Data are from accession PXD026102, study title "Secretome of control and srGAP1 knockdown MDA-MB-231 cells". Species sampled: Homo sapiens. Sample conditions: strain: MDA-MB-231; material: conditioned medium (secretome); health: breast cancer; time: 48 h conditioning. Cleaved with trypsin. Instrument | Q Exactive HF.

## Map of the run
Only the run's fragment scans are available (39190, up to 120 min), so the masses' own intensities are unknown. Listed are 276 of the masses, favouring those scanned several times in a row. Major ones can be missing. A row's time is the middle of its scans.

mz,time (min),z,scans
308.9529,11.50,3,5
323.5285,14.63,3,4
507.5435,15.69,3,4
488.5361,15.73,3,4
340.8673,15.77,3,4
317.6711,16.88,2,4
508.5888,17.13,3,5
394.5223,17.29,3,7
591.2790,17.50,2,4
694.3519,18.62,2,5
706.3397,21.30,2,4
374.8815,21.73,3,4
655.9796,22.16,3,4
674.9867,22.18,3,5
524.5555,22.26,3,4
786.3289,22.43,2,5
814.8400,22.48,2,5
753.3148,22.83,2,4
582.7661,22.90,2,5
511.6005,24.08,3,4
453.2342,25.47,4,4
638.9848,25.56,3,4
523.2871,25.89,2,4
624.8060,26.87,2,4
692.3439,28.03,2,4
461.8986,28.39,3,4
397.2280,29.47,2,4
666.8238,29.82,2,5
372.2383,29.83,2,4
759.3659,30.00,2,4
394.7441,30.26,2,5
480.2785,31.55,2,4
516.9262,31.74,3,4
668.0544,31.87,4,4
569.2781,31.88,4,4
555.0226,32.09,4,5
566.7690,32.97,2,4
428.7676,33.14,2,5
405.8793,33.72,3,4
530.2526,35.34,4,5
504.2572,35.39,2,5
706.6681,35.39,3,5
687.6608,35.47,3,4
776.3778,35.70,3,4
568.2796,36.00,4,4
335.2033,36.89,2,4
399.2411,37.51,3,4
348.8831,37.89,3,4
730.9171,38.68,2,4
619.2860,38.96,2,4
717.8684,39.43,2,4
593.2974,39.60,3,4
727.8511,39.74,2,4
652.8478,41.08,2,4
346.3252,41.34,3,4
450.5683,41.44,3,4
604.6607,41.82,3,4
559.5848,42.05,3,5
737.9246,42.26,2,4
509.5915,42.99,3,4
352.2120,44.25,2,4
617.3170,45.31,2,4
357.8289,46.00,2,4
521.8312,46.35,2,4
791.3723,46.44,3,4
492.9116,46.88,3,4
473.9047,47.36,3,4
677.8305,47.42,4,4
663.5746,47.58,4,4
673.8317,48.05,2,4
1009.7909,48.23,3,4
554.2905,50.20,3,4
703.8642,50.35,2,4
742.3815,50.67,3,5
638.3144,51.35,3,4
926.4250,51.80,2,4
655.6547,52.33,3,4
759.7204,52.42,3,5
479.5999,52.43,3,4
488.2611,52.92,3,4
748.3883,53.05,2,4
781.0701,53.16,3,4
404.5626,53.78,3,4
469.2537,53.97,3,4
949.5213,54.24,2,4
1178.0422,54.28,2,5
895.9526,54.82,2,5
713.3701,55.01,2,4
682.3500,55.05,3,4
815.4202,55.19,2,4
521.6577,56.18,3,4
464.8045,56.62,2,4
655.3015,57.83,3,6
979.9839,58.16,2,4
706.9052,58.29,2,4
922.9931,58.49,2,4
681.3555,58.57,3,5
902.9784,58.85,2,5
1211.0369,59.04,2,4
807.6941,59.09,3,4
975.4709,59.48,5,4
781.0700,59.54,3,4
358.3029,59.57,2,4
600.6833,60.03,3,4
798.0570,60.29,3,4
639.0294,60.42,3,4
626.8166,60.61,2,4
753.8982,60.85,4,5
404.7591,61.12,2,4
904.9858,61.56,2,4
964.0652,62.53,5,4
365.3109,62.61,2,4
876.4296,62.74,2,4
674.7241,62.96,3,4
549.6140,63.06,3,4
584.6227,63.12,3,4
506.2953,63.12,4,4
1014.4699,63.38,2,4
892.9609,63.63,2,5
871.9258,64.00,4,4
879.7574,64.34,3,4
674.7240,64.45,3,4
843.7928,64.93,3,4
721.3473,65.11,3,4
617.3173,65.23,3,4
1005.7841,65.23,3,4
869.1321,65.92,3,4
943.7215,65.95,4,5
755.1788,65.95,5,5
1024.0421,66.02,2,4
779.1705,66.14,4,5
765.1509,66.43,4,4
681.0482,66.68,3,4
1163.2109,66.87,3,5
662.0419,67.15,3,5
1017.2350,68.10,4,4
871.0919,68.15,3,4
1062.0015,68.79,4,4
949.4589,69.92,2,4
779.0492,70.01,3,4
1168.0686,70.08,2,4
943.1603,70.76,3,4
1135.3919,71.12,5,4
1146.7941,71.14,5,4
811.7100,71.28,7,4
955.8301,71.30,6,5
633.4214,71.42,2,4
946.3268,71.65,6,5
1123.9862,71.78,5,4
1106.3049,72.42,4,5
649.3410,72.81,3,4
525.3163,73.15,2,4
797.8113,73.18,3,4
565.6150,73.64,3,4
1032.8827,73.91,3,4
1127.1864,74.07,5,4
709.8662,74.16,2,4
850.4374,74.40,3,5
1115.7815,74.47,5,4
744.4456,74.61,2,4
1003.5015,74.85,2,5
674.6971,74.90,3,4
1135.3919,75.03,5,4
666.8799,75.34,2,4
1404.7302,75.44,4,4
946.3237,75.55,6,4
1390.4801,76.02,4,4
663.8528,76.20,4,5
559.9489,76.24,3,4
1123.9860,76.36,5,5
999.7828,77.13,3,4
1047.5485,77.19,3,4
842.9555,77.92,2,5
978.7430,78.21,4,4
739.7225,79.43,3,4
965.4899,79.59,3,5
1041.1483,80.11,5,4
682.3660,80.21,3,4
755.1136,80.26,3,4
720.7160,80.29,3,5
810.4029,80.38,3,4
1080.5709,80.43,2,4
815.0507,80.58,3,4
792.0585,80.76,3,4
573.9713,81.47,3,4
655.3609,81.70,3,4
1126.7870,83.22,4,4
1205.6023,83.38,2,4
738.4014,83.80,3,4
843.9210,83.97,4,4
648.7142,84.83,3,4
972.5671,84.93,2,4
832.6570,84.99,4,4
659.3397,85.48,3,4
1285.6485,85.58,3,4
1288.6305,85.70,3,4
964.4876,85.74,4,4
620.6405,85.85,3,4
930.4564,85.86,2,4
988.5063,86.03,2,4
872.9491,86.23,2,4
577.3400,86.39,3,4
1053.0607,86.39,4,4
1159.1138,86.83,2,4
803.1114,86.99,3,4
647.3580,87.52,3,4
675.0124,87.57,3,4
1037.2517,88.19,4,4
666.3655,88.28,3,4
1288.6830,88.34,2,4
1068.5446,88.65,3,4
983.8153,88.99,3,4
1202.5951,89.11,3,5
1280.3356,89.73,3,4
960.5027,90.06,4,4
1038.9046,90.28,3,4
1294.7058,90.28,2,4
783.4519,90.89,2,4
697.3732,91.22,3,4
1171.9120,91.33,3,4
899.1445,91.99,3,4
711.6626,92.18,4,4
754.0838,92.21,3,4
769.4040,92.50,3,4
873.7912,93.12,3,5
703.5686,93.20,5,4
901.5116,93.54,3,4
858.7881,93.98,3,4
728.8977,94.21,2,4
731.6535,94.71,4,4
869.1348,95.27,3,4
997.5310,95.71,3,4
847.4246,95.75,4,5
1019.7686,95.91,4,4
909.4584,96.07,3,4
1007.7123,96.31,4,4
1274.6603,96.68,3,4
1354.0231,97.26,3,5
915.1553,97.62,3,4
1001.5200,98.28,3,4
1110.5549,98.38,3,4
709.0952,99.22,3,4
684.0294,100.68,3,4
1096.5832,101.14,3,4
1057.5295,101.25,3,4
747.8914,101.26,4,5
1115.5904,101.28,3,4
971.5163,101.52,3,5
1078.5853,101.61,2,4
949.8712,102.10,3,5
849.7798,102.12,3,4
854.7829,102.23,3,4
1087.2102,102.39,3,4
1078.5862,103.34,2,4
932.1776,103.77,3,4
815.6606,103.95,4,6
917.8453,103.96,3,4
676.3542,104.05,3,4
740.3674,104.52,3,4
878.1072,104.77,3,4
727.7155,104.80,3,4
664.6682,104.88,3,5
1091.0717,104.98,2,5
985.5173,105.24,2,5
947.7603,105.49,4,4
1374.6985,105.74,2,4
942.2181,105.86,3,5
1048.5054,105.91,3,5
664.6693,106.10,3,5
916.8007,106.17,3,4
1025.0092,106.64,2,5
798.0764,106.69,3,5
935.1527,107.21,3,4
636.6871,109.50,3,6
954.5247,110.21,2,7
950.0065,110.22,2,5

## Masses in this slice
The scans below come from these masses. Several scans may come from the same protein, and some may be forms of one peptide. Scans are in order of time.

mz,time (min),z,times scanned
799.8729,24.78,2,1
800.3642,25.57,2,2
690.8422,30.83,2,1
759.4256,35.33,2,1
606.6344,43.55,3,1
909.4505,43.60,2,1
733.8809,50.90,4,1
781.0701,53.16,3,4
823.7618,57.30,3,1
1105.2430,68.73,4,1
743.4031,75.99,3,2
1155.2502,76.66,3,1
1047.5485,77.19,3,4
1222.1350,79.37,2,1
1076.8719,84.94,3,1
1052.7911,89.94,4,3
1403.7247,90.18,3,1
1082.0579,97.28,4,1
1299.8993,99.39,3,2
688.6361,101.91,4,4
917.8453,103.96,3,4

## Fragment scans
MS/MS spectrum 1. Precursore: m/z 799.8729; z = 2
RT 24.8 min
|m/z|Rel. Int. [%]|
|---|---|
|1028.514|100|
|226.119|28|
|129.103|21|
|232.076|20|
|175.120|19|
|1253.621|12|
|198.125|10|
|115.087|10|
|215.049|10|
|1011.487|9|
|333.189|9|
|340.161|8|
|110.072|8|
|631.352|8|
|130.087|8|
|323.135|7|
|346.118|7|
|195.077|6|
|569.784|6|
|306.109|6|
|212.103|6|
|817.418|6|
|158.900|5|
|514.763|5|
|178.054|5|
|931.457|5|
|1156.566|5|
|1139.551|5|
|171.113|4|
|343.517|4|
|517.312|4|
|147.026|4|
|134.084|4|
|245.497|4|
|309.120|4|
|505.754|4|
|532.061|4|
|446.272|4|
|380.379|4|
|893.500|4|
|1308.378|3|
Proposed peptide: AC(cam)NPQPNGENAISAR
Reliability: 0.99
Peak labels:
175.120 → y1+
333.189 → y3+
446.272 → y4+
517.312 → y5+
631.352 → y6+
817.418 → y8+
931.457 → y9+
1028.514 → y10+
514.763 → y10++
1156.566 → y11+
1253.621 → y12+
232.076 → b2+
346.118 → b3+
1011.487 → y10-NH3+
505.754 → y10-H2O++
1139.551 → y11-NH3+
569.784 → y11-H2O++
198.125 → internal-PQ-CO
212.103 → internal-NP
226.119 → internal-PQ
340.161 → internal-NPQ

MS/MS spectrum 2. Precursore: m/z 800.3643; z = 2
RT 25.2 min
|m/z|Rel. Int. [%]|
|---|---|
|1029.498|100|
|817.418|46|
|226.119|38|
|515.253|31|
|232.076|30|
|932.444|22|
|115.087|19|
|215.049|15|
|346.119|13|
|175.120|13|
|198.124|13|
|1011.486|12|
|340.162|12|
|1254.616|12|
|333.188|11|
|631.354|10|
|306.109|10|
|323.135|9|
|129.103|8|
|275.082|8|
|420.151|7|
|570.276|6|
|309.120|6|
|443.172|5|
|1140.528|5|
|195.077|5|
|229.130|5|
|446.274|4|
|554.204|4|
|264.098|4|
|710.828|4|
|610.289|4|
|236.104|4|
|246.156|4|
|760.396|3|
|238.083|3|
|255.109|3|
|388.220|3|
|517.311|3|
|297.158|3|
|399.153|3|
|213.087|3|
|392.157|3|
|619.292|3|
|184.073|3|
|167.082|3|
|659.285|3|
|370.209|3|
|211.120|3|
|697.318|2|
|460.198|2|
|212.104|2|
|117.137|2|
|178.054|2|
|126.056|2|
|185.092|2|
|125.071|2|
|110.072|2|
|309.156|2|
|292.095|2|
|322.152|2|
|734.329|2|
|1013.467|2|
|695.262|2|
Relative to scan 1, the neutral mass is about 0.98 Da heavier. Shared peaks include that scan's b2+, b3+, y1+, y3+, y4+, y5+, y6+ and y8+. Shifted by that mass, divided by the ion's charge: scan 1's y9+ to 932.444, y10+ to 1029.498, y10++ to 515.253, y12+ to 1254.616.
Proposed peptide: AC(cam)NPQPN(deam)GENAISAR
Reliability: 0.99
Peak labels:
175.120 → y1+
246.156 → y2+
333.188 → y3+
446.274 → y4+
517.311 → y5+
631.354 → y6+
760.396 → y7+
817.418 → y8+
932.444 → y9+
1029.498 → y10+
515.253 → y10++
1254.616 → y12+
232.076 → b2+
346.119 → b3+
443.172 → b4+
229.130 → y2-NH3+
1011.486 → y10-H2O+
1140.528 → y11-NH3+
570.276 → y11-H2O++
619.292 → y12-NH3++
554.204 → b5-NH3+
185.092 → internal-PN(deam)-CO
198.124 → internal-PQ-CO
212.104 → internal-NP
213.087 → internal-PN(deam)
226.119 → internal-PQ
275.082 → internal-C(cam)N
340.162 → internal-NPQ
399.153 → internal-PN(deam)GE

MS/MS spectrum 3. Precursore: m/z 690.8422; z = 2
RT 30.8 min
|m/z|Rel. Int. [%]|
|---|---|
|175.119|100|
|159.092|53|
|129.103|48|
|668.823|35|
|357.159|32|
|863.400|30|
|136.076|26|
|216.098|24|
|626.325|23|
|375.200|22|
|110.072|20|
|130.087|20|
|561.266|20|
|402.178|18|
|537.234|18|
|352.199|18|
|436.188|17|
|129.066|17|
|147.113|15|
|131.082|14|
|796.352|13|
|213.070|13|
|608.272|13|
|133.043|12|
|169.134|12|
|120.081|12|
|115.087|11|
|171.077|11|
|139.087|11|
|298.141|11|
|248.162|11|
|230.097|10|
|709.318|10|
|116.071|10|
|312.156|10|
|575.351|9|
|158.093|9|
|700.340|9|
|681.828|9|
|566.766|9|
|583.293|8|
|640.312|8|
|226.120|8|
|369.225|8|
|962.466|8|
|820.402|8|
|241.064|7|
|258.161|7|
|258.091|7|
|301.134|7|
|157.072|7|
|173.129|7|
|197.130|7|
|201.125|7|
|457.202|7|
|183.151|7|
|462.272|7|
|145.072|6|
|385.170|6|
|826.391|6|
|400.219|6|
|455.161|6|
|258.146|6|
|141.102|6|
Proposed peptide: TNWVYRGEAER
Reliability: 0.99
Peak labels:
175.119 → y1+
375.200 → y3+
561.266 → y5+
583.293 → y9++
640.312 → y10++
216.098 → b2+
402.178 → b3+
158.093 → y1-NH3+
700.340 → y6-NH3+
863.400 → y7-NH3+
962.466 → y8-NH3+
681.828 → prec-H2O++
136.076 → imm(Y)
159.092 → imm(W)
Likely also present: C(cam)PVDLSTATC(cam)EK [z=2] - y1+ 147.113, b2+ 258.091, b3+ 357.159, y3+ 436.188, y4+ 537.234, y5+ 608.272, y6+ 709.318, y7+ 796.352

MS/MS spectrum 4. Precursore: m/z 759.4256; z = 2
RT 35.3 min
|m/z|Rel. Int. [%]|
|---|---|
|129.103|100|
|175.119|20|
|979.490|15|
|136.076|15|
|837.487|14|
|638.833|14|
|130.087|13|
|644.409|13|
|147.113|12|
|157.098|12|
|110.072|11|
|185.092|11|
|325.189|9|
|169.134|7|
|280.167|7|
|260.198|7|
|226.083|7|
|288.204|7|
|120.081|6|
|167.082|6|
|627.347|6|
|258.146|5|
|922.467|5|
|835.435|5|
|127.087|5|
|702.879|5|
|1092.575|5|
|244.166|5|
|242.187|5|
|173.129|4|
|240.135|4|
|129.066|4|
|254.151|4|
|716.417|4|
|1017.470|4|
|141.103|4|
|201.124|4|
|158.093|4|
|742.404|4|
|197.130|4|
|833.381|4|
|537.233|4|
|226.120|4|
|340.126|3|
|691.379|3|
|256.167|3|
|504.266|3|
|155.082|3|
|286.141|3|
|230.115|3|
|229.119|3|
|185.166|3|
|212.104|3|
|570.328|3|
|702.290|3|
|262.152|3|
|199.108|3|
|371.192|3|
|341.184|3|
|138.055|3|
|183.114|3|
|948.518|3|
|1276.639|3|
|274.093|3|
Proposed peptide: IKPSLGSGSC(cam)SALIK
Reliability: 0.99
Peak labels:
147.113 → y1+
260.198 → y2+
691.379 → y6+
835.435 → y8+
922.467 → y9+
979.490 → y10+
1092.575 → y11+
638.833 → y13++
702.879 → y14++
242.187 → b2+
129.103 → y1-H2O+
130.087 → y1-NH3+

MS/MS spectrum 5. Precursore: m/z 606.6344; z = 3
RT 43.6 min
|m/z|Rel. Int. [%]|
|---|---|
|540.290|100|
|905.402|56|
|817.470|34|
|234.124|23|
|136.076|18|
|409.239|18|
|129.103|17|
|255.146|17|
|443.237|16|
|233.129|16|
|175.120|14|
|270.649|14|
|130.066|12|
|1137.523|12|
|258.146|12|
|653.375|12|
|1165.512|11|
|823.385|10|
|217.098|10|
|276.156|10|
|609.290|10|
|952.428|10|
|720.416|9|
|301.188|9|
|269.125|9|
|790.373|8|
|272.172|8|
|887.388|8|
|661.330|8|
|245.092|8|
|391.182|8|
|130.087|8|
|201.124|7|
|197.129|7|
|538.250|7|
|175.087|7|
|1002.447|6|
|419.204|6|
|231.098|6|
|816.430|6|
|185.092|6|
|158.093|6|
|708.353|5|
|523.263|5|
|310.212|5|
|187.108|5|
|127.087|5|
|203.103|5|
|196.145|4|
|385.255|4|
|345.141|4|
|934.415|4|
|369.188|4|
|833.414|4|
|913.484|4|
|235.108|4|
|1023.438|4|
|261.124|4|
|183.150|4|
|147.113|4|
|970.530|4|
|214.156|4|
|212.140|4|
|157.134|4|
Proposed peptide: FRDLEEDPYLPGNPR
Reliability: 0.99
Peak labels:
175.120 → y1+
272.172 → y2+
443.237 → y4+
540.290 → y5+
270.649 → y5++
653.375 → y6+
816.430 → y7+
913.484 → y8+
419.204 → b3+
661.330 → b5+
790.373 → b6+
905.402 → b7+
1002.447 → b8+
1165.512 → b9+
158.093 → y1-NH3+
255.146 → y2-NH3+
369.188 → y3-NH3+
523.263 → y5-NH3+
887.388 → b7-H2O+
1137.523 → a9+
233.129 → internal-PY-CO
261.124 → internal-PY
269.125 → internal-PGN
136.076 → imm(Y)
Likely also present: AASDIAMTELPPTHPIR [z=3] - b4+ 345.141, y3+ 385.255, y6+ 720.416, y7+ 817.470

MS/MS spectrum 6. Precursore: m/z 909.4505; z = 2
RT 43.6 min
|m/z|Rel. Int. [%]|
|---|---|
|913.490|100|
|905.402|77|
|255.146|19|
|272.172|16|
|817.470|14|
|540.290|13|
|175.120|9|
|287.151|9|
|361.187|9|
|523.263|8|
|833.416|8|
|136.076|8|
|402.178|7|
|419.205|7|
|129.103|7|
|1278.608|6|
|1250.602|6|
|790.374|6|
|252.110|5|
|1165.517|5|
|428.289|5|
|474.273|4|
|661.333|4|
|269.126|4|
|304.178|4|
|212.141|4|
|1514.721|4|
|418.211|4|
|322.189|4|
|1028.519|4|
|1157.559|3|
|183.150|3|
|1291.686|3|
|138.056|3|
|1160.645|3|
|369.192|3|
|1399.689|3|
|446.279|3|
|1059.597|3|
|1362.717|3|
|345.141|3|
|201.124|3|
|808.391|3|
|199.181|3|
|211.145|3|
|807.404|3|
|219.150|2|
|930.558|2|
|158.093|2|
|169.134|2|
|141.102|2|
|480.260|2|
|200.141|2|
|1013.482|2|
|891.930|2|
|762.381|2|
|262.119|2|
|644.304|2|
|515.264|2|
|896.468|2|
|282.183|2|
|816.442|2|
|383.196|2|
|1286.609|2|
Same neutral mass as scan 5, at another charge and at about the same time. Shared peaks include scan 5's b6+, b7+, b9+, y1+, y2+, y5+, y7+ and y8+.
Proposed peptide: FRDLEEDPYLPGNPR
Reliability: 0.99
Peak labels:
175.120 → y1+
272.172 → y2+
540.290 → y5+
816.442 → y7+
913.490 → y8+
1028.519 → y9+
1157.559 → y10+
1286.609 → y11+
1399.689 → y12+
1514.721 → y13+
304.178 → b2+
419.205 → b3+
661.333 → b5+
790.374 → b6+
905.402 → b7+
1165.517 → b9+
1278.608 → b10+
158.093 → y1-NH3+
255.146 → y2-NH3+
369.192 → y3-NH3+
523.263 → y5-NH3+
896.468 → y8-NH3+
287.151 → b2-NH3+
402.178 → b3-NH3+
515.264 → b4-NH3+
644.304 → b5-NH3+
762.381 → a6+
1250.602 → a10+
183.150 → internal-LP-CO
211.145 → internal-LP
269.126 → internal-PGN
136.076 → imm(Y)

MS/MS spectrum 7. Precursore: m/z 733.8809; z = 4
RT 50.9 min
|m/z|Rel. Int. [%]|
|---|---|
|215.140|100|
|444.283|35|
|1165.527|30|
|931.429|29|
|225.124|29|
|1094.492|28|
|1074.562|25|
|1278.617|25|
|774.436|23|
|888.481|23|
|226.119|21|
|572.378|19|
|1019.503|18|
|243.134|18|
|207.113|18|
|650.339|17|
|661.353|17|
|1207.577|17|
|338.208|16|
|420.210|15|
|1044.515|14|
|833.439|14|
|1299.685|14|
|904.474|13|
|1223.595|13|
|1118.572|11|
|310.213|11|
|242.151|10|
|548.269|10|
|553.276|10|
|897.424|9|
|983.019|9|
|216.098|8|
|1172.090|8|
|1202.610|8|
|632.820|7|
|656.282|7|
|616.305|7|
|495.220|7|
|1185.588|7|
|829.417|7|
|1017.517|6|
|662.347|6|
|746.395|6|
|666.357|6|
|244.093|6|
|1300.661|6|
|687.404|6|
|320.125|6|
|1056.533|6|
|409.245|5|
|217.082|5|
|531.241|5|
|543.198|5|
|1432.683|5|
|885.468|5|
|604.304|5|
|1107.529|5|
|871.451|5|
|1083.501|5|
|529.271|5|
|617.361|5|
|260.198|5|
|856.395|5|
Proposed peptide: ELIAYSQYPRPSDIPQWNSDKPSLK
Reliability: 0.99
Peak labels:
260.198 → y2+
444.283 → y4+
572.378 → y5+
687.404 → y6+
774.436 → y7+
888.481 → y8+
1074.562 → y9+
1202.610 → y10+
650.339 → y11++
983.019 → y17++
1172.090 → y20++
243.134 → b2+
871.451 → y8-NH3+
529.271 → y9-NH3++
1185.588 → y10-NH3+
225.124 → b2-H2O+
338.208 → b3-H2O+
409.245 → b4-H2O+
1300.661 → b11-H2O+
215.140 → a2+
216.098 → internal-SQ
226.119 → internal-PQ
553.276 → internal-PRPSD
666.357 → internal-PRPSDI
Likely also present: ELGFDASEVELTR [z=2] - y5+ 617.361, y7+ 833.439, y8+ 904.474, y9+ 1019.503, y11+ 1223.595

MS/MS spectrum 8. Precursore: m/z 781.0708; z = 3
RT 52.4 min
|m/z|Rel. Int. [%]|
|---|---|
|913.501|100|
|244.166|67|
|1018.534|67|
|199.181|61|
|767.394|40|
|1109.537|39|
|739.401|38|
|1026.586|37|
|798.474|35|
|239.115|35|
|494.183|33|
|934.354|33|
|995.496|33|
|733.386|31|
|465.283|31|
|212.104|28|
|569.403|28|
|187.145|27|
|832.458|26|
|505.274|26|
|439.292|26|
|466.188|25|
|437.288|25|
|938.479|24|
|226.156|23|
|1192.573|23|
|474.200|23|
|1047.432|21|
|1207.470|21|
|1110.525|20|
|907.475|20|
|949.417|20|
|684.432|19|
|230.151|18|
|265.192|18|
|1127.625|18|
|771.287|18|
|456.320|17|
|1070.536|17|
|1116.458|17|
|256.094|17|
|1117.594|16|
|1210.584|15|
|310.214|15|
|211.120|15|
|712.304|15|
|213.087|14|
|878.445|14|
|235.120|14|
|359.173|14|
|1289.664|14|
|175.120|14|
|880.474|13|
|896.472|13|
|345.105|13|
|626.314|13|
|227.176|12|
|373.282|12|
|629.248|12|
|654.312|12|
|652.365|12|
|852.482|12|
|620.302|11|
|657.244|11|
Proposed peptide: unassigned

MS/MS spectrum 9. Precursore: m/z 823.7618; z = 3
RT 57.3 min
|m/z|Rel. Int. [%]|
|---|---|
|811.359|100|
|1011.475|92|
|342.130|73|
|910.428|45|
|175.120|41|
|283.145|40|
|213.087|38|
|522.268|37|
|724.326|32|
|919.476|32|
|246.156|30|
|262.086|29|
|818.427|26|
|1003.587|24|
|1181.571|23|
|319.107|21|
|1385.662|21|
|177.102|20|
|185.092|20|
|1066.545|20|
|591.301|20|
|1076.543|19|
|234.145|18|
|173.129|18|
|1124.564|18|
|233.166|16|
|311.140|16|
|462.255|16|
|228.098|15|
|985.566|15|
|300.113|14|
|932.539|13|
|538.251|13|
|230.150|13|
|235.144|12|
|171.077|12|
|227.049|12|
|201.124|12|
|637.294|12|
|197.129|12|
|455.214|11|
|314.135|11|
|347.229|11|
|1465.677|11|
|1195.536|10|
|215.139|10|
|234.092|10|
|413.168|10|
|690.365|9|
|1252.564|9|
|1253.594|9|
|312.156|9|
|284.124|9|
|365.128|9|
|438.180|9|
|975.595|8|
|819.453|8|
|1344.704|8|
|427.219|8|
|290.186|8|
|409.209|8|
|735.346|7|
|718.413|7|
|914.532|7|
Proposed peptide: LFTKIDTIAPDEITVSSDFEAR isolated at M+1
Reliability: 0.95
Peak labels:
175.120 → y1+
246.156 → y2+
522.268 → y4+
637.294 → y5+
724.326 → y6+
811.359 → y7+
910.428 → y8+
1011.475 → y9+
1124.564 → y10+
1253.594 → y11+
1465.677 → y13+
718.413 → b6+
819.453 → b7+
932.539 → b8+
1003.587 → b9+
1344.704 → b12+
914.532 → b8-H2O+
985.566 → b9-H2O+
233.166 → a2+
173.129 → internal-TV-CO
185.092 → internal-PD-CO
197.129 → internal-TI-H2O
201.124 → internal-TV
213.087 → internal-PD
215.139 → internal-TI
230.150 → internal-TK
284.124 → internal-APD
342.130 → internal-PDE
413.168 → internal-APDE
455.214 → internal-PDEI

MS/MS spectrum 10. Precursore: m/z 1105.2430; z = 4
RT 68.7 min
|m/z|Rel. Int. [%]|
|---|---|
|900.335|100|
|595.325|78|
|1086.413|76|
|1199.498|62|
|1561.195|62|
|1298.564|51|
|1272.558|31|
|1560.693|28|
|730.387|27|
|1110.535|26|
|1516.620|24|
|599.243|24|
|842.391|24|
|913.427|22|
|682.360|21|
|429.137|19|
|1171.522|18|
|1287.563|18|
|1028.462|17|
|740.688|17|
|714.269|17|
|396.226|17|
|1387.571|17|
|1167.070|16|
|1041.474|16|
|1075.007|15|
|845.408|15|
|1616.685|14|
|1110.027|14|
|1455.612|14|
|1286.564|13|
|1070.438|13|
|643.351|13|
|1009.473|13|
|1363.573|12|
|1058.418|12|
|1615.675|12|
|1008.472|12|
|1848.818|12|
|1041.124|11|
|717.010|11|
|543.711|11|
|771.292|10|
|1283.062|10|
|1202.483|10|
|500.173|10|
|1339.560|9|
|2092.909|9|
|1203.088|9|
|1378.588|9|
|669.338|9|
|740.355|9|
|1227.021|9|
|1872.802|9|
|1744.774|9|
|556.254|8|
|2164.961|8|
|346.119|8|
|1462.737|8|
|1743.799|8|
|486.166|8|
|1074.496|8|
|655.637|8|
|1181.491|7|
Proposed peptide: MHC(cam)AVDGEWLVPIGQC(cam)LC(cam)QAGYEKVEDAC(cam)QAC(cam)SPGFFK
Reliability: 0.99
Peak labels:
595.325 → y5+
682.360 → y6+
842.391 → y7+
913.427 → y8+
1041.474 → y9+
1272.558 → y11+
1387.571 → y12+
1516.620 → y13+
1615.675 → y14+
1743.799 → y15+
1872.802 → y16+
2092.909 → y18+
1283.062 → y22++
1455.612 → y25++
1560.693 → y27++
429.137 → b3+
500.173 → b4+
599.243 → b5+
714.269 → b6+
771.292 → b7+
900.335 → b8+
1086.413 → b9+
543.711 → b9++
1199.498 → b10+
1298.564 → b11+
1181.491 → b10-H2O+
1058.418 → a9+
346.119 → internal-GQC(cam)
396.226 → internal-PIGQ
556.254 → internal-PIGQC(cam)
669.338 → internal-PIGQC(cam)L
1561.195 → y27++ iso1
1616.685 → y14+ iso1

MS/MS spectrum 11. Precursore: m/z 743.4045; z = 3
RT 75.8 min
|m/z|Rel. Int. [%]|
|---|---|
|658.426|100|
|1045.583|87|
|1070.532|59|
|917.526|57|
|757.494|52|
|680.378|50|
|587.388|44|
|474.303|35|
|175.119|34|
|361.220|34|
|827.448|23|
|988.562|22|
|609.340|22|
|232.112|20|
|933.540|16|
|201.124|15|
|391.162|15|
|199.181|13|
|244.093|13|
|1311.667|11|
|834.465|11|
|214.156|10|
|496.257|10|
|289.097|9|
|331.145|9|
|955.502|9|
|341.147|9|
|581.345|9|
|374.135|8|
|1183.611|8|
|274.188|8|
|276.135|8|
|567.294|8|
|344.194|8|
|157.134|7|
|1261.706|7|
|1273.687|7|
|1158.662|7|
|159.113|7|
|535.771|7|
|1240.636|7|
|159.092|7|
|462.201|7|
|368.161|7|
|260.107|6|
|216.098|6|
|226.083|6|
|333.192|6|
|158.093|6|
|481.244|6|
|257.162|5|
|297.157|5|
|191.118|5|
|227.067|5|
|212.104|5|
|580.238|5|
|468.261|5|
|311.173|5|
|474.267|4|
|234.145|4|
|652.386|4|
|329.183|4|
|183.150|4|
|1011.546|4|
Proposed peptide: KGFYLAFQDIGAC(cam)VALLSVR
Reliability: 0.99
Peak labels:
175.119 → y1+
274.188 → y2+
361.220 → y3+
474.303 → y4+
587.388 → y5+
658.426 → y6+
757.494 → y7+
917.526 → y8+
988.562 → y9+
1045.583 → y10+
1158.662 → y11+
1273.687 → y12+
333.192 → b3+
496.257 → b4+
609.340 → b5+
680.378 → b6+
827.448 → b7+
955.502 → b8+
1070.532 → b9+
535.771 → b9++
1183.611 → b10+
1240.636 → b11+
1311.667 → b12+
158.093 → y1-NH3+
257.162 → y2-NH3+
344.194 → y3-NH3+
468.261 → a4+
581.345 → a5+
652.386 → a6+
201.124 → internal-LS
216.098 → internal-QD-CO
232.112 → internal-C(cam)V-CO
244.093 → internal-QD
260.107 → internal-C(cam)V
276.135 → internal-FQ
289.097 → internal-GAC(cam)
331.145 → internal-AC(cam)V
368.161 → internal-GFY
391.162 → internal-FQD
462.201 → internal-AFQD
481.244 → internal-GFYL

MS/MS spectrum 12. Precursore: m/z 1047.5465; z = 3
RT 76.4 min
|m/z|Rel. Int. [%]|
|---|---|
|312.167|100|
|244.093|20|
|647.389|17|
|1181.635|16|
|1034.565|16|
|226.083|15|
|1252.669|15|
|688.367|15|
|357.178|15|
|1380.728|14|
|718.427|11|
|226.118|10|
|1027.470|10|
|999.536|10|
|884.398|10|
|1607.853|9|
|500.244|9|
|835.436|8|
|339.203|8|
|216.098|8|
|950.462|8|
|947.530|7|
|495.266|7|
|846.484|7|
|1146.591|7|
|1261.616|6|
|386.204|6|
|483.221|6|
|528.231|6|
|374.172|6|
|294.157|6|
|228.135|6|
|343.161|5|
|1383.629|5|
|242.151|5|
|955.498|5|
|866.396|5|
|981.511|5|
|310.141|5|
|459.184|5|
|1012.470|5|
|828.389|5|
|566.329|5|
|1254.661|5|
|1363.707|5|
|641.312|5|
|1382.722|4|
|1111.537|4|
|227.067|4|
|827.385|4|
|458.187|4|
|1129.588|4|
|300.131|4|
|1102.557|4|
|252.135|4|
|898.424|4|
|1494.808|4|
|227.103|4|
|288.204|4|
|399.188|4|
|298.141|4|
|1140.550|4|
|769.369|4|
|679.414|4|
Proposed peptide: ISDQQFFSEPQLINIQAFSTQAPYVLR
Reliability: 0.90
Peak labels:
288.204 → y2+
647.389 → y5+
718.427 → y6+
846.484 → y7+
947.530 → y8+
1034.565 → y9+
1181.635 → y10+
1252.669 → y11+
1380.728 → y12+
1607.853 → y14+
1363.707 → y12-NH3+
1129.588 → y20-NH3++
298.141 → b3-H2O+
339.203 → internal-PQL
459.184 → internal-SDQQ
566.329 → internal-PQLIN
679.414 → internal-PQLINI

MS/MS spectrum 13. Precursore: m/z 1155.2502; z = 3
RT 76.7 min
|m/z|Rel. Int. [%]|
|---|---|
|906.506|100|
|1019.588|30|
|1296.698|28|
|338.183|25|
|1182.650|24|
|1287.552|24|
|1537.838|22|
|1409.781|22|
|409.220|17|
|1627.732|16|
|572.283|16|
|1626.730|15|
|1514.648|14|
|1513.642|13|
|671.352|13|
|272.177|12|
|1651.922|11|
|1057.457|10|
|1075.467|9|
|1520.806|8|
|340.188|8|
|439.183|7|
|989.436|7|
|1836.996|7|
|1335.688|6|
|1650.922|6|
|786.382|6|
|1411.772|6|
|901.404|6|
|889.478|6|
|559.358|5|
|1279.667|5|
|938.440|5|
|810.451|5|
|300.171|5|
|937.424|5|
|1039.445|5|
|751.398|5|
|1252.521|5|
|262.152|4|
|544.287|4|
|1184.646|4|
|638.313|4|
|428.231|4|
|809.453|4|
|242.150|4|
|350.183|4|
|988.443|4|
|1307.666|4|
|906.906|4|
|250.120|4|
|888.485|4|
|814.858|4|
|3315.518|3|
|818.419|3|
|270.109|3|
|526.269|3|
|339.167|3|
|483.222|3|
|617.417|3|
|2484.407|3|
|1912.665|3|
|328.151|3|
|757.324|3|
Proposed peptide: SHLAYVDDSSPDPEIWIQLNYLPSYGTLLR isolated at M+1
Reliability: 0.99
Peak labels:
559.358 → y5+
809.453 → y7+
906.506 → y8+
1019.588 → y9+
1182.650 → y10+
1296.698 → y11+
1409.781 → y12+
1537.838 → y13+
1650.922 → y14+
1836.996 → y15+
338.183 → b3+
409.220 → b4+
572.283 → b5+
671.352 → b6+
786.382 → b7+
901.404 → b8+
988.443 → b9+
1075.467 → b10+
1287.552 → b12+
1513.642 → b14+
757.324 → b14++
1626.730 → b15+
906.906 → b16++
888.485 → y8-H2O+
889.478 → y8-NH3+
1279.667 → y11-NH3+
1520.806 → y13-NH3+
1057.457 → b10-H2O+
544.287 → a5+
242.150 → internal-IQ
272.177 → internal-IW-CO
300.171 → internal-IW
340.188 → internal-PEI
428.231 → internal-WIQ
439.183 → internal-PDPE
526.269 → internal-PEIW
810.451 → y7+ iso1
1514.648 → b14+ iso1
1627.732 → b15+ iso1
1651.922 → y14+ iso1

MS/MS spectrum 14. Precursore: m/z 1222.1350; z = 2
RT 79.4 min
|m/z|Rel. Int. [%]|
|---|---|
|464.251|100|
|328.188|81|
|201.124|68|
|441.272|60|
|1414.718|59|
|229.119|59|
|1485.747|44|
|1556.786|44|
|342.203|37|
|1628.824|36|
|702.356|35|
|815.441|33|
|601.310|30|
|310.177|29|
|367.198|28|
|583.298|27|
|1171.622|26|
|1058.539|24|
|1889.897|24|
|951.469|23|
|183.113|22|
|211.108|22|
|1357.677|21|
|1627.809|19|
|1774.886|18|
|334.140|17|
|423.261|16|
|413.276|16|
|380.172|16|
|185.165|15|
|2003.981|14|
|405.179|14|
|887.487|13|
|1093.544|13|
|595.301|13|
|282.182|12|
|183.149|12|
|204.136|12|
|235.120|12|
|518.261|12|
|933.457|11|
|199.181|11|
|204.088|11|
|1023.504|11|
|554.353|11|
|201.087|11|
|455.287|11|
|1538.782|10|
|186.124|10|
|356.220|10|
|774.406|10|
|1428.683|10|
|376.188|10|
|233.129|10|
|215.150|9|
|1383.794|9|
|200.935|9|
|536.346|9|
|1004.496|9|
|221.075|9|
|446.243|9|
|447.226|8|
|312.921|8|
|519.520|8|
Proposed peptide: EVVLLDFAAAGGELGWLTHPYGK
Reliability: 0.99
Peak labels:
204.136 → y2+
367.198 → y3+
464.251 → y4+
601.310 → y5+
702.356 → y6+
815.441 → y7+
1058.539 → y9+
1171.622 → y10+
1357.677 → y12+
1414.718 → y13+
1485.747 → y14+
1556.786 → y15+
1627.809 → y16+
1774.886 → y17+
1889.897 → y18+
229.119 → b2+
328.188 → b3+
441.272 → b4+
554.353 → b5+
887.487 → b8+
1628.824 → b16+
186.124 → y2-H2O+
446.243 → y4-H2O+
447.226 → y4-NH3+
1538.782 → y15-H2O+
211.108 → b2-H2O+
310.177 → b3-H2O+
423.261 → b4-H2O+
536.346 → b5-H2O+
201.124 → a2+
413.276 → a4+
235.120 → internal-HP
334.140 → internal-DFA
342.203 → internal-LLD
376.188 → internal-LDF
405.179 → internal-DFAA

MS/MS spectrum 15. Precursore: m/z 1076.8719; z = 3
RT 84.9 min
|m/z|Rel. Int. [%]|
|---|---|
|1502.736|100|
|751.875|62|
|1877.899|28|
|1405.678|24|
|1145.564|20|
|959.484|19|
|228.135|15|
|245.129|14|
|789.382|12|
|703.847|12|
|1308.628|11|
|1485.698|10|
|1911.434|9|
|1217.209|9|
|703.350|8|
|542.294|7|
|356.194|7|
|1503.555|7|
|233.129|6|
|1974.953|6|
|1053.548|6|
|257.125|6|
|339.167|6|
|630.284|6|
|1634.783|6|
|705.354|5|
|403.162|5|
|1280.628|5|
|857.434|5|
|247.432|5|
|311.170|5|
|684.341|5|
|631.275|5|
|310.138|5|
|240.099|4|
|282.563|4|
Proposed peptide: SVVQQYLDVVGYPFMPPYWGLGFHLC(cam)R
Reliability: 0.90
Peak labels:
789.382 → y6+
959.484 → y8+
1145.564 → y9+
1308.628 → y10+
1405.678 → y11+
703.350 → y11++
1502.736 → y12+
751.875 → y12++
1877.899 → y15+
542.294 → b5+
705.354 → b6+
1485.698 → y12-NH3+
228.135 → internal-VQ
245.129 → internal-PF
257.125 → internal-QQ
356.194 → internal-VQQ
703.847 → y11++ iso1

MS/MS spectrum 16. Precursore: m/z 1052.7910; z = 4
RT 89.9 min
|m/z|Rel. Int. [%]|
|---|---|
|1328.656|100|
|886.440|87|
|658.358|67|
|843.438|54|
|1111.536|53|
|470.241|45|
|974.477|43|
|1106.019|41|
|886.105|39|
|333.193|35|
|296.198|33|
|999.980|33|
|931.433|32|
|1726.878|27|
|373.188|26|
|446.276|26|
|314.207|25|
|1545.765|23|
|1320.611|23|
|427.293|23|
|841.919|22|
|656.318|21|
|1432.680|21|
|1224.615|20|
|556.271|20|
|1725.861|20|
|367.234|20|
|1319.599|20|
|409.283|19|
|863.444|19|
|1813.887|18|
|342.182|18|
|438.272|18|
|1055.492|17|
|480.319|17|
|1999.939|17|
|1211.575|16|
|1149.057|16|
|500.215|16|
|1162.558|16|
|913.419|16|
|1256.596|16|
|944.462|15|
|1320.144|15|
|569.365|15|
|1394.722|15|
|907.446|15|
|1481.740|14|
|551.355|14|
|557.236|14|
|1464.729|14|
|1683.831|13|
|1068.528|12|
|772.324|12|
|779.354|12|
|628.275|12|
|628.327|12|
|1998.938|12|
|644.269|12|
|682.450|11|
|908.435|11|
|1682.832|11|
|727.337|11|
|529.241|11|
Proposed peptide: ILSLLAASGPTWDQVPPFQWSTSPFSGLLHMGQPDLWK
Reliability: 0.90
Peak labels:
333.193 → y2+
446.276 → y3+
658.358 → y5+
843.438 → y7+
974.477 → y8+
1111.536 → y9+
556.271 → y9++
1224.615 → y10+
1394.722 → y12+
863.444 → y15++
1328.656 → y23++
886.105 → y23+++
314.207 → b3+
427.293 → b4+
682.450 → b7+
1464.729 → y13-NH3+
1149.057 → y20-H2O++
1320.144 → y23-NH3++
1682.832 → y29-H2O++
296.198 → b3-H2O+
409.283 → b4-H2O+
342.182 → internal-PPF
373.188 → internal-PFQ
470.241 → internal-PPFQ
500.215 → internal-PTWD
529.241 → internal-WDQV
628.275 → internal-PTWDQ
656.318 → internal-PPFQW
727.337 → internal-PTWDQV
886.440 → y23+++ iso1

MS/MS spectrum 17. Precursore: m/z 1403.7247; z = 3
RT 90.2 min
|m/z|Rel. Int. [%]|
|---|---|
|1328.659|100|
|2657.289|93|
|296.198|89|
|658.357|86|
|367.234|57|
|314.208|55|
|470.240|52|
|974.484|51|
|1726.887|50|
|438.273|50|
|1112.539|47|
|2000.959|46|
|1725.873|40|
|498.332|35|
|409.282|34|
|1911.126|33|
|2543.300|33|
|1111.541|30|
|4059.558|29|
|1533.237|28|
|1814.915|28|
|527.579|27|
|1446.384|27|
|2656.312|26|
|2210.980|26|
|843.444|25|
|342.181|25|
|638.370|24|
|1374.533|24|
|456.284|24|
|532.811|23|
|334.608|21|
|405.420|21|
Proposed peptide: ILSLLAASGPTWDQVPPFQWSTSPFSGLLHMGQPDLWK isolated at M+1
Reliability: 0.60
Peak labels:
658.357 → y5+
843.444 → y7+
974.484 → y8+
1111.541 → y9+
1725.873 → y15+
2656.312 → y23+
1328.659 → y23++
314.208 → b3+
296.198 → b3-H2O+
409.282 → b4-H2O+
342.181 → internal-PPF
470.240 → internal-PPFQ
1112.539 → y9+ iso1
1726.887 → y15+ iso1

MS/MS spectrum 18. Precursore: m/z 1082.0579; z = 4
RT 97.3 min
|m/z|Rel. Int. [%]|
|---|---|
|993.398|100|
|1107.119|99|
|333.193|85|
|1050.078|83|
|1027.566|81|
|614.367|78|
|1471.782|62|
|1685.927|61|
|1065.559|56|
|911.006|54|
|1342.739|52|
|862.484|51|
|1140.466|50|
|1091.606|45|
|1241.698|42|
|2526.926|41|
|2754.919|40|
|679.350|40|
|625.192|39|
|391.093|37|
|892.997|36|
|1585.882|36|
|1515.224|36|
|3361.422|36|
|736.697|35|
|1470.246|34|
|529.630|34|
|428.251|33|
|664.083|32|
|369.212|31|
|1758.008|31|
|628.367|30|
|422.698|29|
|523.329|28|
Proposed peptide: LVFSSYPGTIFSC(cam)DDFYILGSGLVTLETTIGNKNPALWK isolated at M+1
Reliability: 0.90
Peak labels:
333.193 → y2+
614.367 → y5+
1027.566 → y9+
1241.698 → y11+
1342.739 → y12+
1471.782 → y13+
1685.927 → y15+
892.997 → y16++
1050.078 → y20++
1065.559 → b10+
679.350 → b6-H2O+
369.212 → internal-PGTI
391.093 → internal-C(cam)DD

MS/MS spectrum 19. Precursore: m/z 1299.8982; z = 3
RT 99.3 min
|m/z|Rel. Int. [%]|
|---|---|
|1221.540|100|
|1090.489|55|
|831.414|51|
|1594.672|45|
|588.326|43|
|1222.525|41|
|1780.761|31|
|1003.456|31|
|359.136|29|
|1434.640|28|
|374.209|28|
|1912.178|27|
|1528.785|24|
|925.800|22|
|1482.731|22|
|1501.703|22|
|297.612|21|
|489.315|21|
Proposed peptide: GWDLMQNIMNDMPIYMYSVC(cam)NVMSGDQDNWLR isolated at M+1
Reliability: 0.70
Competing matches: GWDLMQNIMN(deam)DMPIYMYSVC(cam)NVMSGDQDNWLR [0.10]; GWDLMQN(deam)IMNDMPIYMYSVC(cam)NVMSGDQDNWLR [0.10]
The 1 Da shift has two readings: isotope or deamidation.
Peak labels, assuming the first:
588.326 → y4+
831.414 → y6+
1003.456 → y8+
1090.489 → y9+
1221.540 → y10+
1434.640 → y12+
1594.672 → y13+
1780.761 → y15+
359.136 → b3+
374.209 → internal-PIY

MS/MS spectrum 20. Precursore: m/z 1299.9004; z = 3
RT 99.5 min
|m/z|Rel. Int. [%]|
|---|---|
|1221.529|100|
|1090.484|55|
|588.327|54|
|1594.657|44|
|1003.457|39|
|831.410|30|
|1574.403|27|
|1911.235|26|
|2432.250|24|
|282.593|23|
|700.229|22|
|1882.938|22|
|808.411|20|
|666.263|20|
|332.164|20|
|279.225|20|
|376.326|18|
Proposed peptide: GWDLMQNIMNDMPIYMYSVC(cam)NVMSGDQDNWLR isolated at M+1
Reliability: 0.55
Peak labels:
588.327 → y4+
831.410 → y6+
1003.457 → y8+
1090.484 → y9+
1221.529 → y10+
1594.657 → y13+

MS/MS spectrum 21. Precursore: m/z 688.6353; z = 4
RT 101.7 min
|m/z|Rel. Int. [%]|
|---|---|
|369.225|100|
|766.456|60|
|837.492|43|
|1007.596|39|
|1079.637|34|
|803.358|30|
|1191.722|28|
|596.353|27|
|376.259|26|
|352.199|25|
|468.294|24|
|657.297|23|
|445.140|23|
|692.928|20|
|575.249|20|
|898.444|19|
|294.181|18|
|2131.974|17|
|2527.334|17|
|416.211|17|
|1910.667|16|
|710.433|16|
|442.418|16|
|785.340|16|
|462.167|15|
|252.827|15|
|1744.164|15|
Proposed peptide: QSMDLVELVSLFPTLAGLAGLQVPPR
Reliability: 0.90
Peak labels:
369.225 → y3+
468.294 → y4+
596.353 → y5+
766.456 → y7+
837.492 → y8+
1007.596 → y10+
1191.722 → y12+
462.167 → b4+
575.249 → b5+
803.358 → b7+
352.199 → y3-NH3+
445.140 → b4-NH3+
657.297 → b6-NH3+
785.340 → b7-H2O+
898.444 → b8-H2O+
294.181 → internal-VPP

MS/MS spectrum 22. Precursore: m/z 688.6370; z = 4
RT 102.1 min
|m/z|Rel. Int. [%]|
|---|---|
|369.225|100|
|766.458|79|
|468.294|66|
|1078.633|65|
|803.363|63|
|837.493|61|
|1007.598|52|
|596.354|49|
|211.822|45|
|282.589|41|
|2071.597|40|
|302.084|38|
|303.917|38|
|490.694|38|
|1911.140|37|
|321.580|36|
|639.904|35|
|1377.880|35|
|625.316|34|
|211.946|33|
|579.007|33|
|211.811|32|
The same precursor as scan 21 and at about the same time. Recurring here: scan 21's b7+, y3+, y4+, y5+, y7+, y8+ and y10+.
Proposed peptide: QSMDLVELVSLFPTLAGLAGLQVPPR
Reliability: 0.90
Peak labels:
369.225 → y3+
468.294 → y4+
596.354 → y5+
766.458 → y7+
837.493 → y8+
1007.598 → y10+
1078.633 → y11+
803.363 → b7+

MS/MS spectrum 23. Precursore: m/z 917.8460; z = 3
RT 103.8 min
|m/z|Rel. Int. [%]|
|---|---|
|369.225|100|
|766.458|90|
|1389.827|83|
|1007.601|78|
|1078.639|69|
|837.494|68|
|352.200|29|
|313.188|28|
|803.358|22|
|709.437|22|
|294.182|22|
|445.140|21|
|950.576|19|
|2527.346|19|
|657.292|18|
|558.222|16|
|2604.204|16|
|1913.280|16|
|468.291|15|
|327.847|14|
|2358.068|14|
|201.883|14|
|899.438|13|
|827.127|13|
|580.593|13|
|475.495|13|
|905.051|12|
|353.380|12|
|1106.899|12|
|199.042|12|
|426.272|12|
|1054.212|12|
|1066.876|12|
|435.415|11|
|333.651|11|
The same neutral mass as scan 22, at another charge, but 2 min later. Shared peaks include that scan's b7+, y3+, y4+, y7+, y8+, y10+ and y11+.
Proposed peptide: QSMDLVELVSLFPTLAGLAGLQVPPR
Reliability: 0.90
Peak labels:
369.225 → y3+
468.291 → y4+
709.437 → y6+
766.458 → y7+
837.494 → y8+
950.576 → y9+
1007.601 → y10+
1078.639 → y11+
1389.827 → y14+
803.358 → b7+
352.200 → y3-NH3+
445.140 → b4-NH3+
558.222 → b5-NH3+
657.292 → b6-NH3+
294.182 → internal-VPP
313.188 → internal-AGLA

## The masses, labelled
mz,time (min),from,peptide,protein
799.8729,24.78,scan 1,AC(cam)NPQPNGENAISAR,PLBD2
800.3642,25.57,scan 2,AC(cam)NPQPN(deam)GENAISAR,PLBD2
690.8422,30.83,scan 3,TNWVYRGEAER,EPHA2
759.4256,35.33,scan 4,IKPSLGSGSC(cam)SALIK,PLBD2
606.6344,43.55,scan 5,FRDLEEDPYLPGNPR,IDS
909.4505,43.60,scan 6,FRDLEEDPYLPGNPR,IDS
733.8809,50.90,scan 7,ELIAYSQYPRPSDIPQWNSDKPSLK,IDS
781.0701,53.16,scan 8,not assigned,-
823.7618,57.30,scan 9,LFTKIDTIAPDEITVSSDFEAR isolated at M+1,EPHA2
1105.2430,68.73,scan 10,MHC(cam)AVDGEWLVPIGQC(cam)LC(cam)QAGYEKVEDAC(cam)QAC(cam)SPGFFK,EPHA2
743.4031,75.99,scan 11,KGFYLAFQDIGAC(cam)VALLSVR,EPHA2
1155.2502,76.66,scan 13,SHLAYVDDSSPDPEIWIQLNYLPSYGTLLR isolated at M+1,FRAS1
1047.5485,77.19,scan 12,ISDQQFFSEPQLINIQAFSTQAPYVLR,FRAS1
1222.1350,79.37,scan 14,EVVLLDFAAAGGELGWLTHPYGK,EPHA2
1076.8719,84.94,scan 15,SVVQQYLDVVGYPFMPPYWGLGFHLC(cam)R,GAA
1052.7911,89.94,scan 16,ILSLLAASGPTWDQVPPFQWSTSPFSGLLHMGQPDLWK,PLBD2
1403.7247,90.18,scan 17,ILSLLAASGPTWDQVPPFQWSTSPFSGLLHMGQPDLWK isolated at M+1 (uncertain),"PLBD2, if the peptide is right"
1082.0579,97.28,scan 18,LVFSSYPGTIFSC(cam)DDFYILGSGLVTLETTIGNKNPALWK isolated at M+1,PLBD2
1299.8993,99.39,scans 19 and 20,GWDLMQNIMNDMPIYMYSVC(cam)NVMSGDQDNWLR isolated at M+1 (uncertain),EPHA2
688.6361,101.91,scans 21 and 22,QSMDLVELVSLFPTLAGLAGLQVPPR,IDS
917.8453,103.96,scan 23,QSMDLVELVSLFPTLAGLAGLQVPPR,IDS

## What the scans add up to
- Scans 1, 2, 4, 16 and 18: 4 peptides of Putative phospholipase B-like 2 (PLBD2, Q8NHP8). These scans cover residues 235-249, 297-335, 494-508 and 543-580 of its 589 residues. Scan 17 may belong here too.
- Scans 3, 9, 10, 11, 14 and 19: 6 peptides of Ephrin type-A receptor 2 (EPHA2, P29317). These scans cover residues 28-93, 138-159, 176-195 and 245-282 of its 976 residues. Scan 20 may belong here too.
- Scans 5, 6, 7, 21, 22 and 23: 3 peptides of Iduronate 2-sulfatase (IDS, P22304). These scans cover residues 396-421 and 444-483 of its 550 residues.
- Scans 12 and 13: 2 peptides of Extracellular matrix organizing protein FRAS1 (FRAS1, Q86XX4). These scans cover residues 1196-1222 and 1734-1763 of its 4008 residues.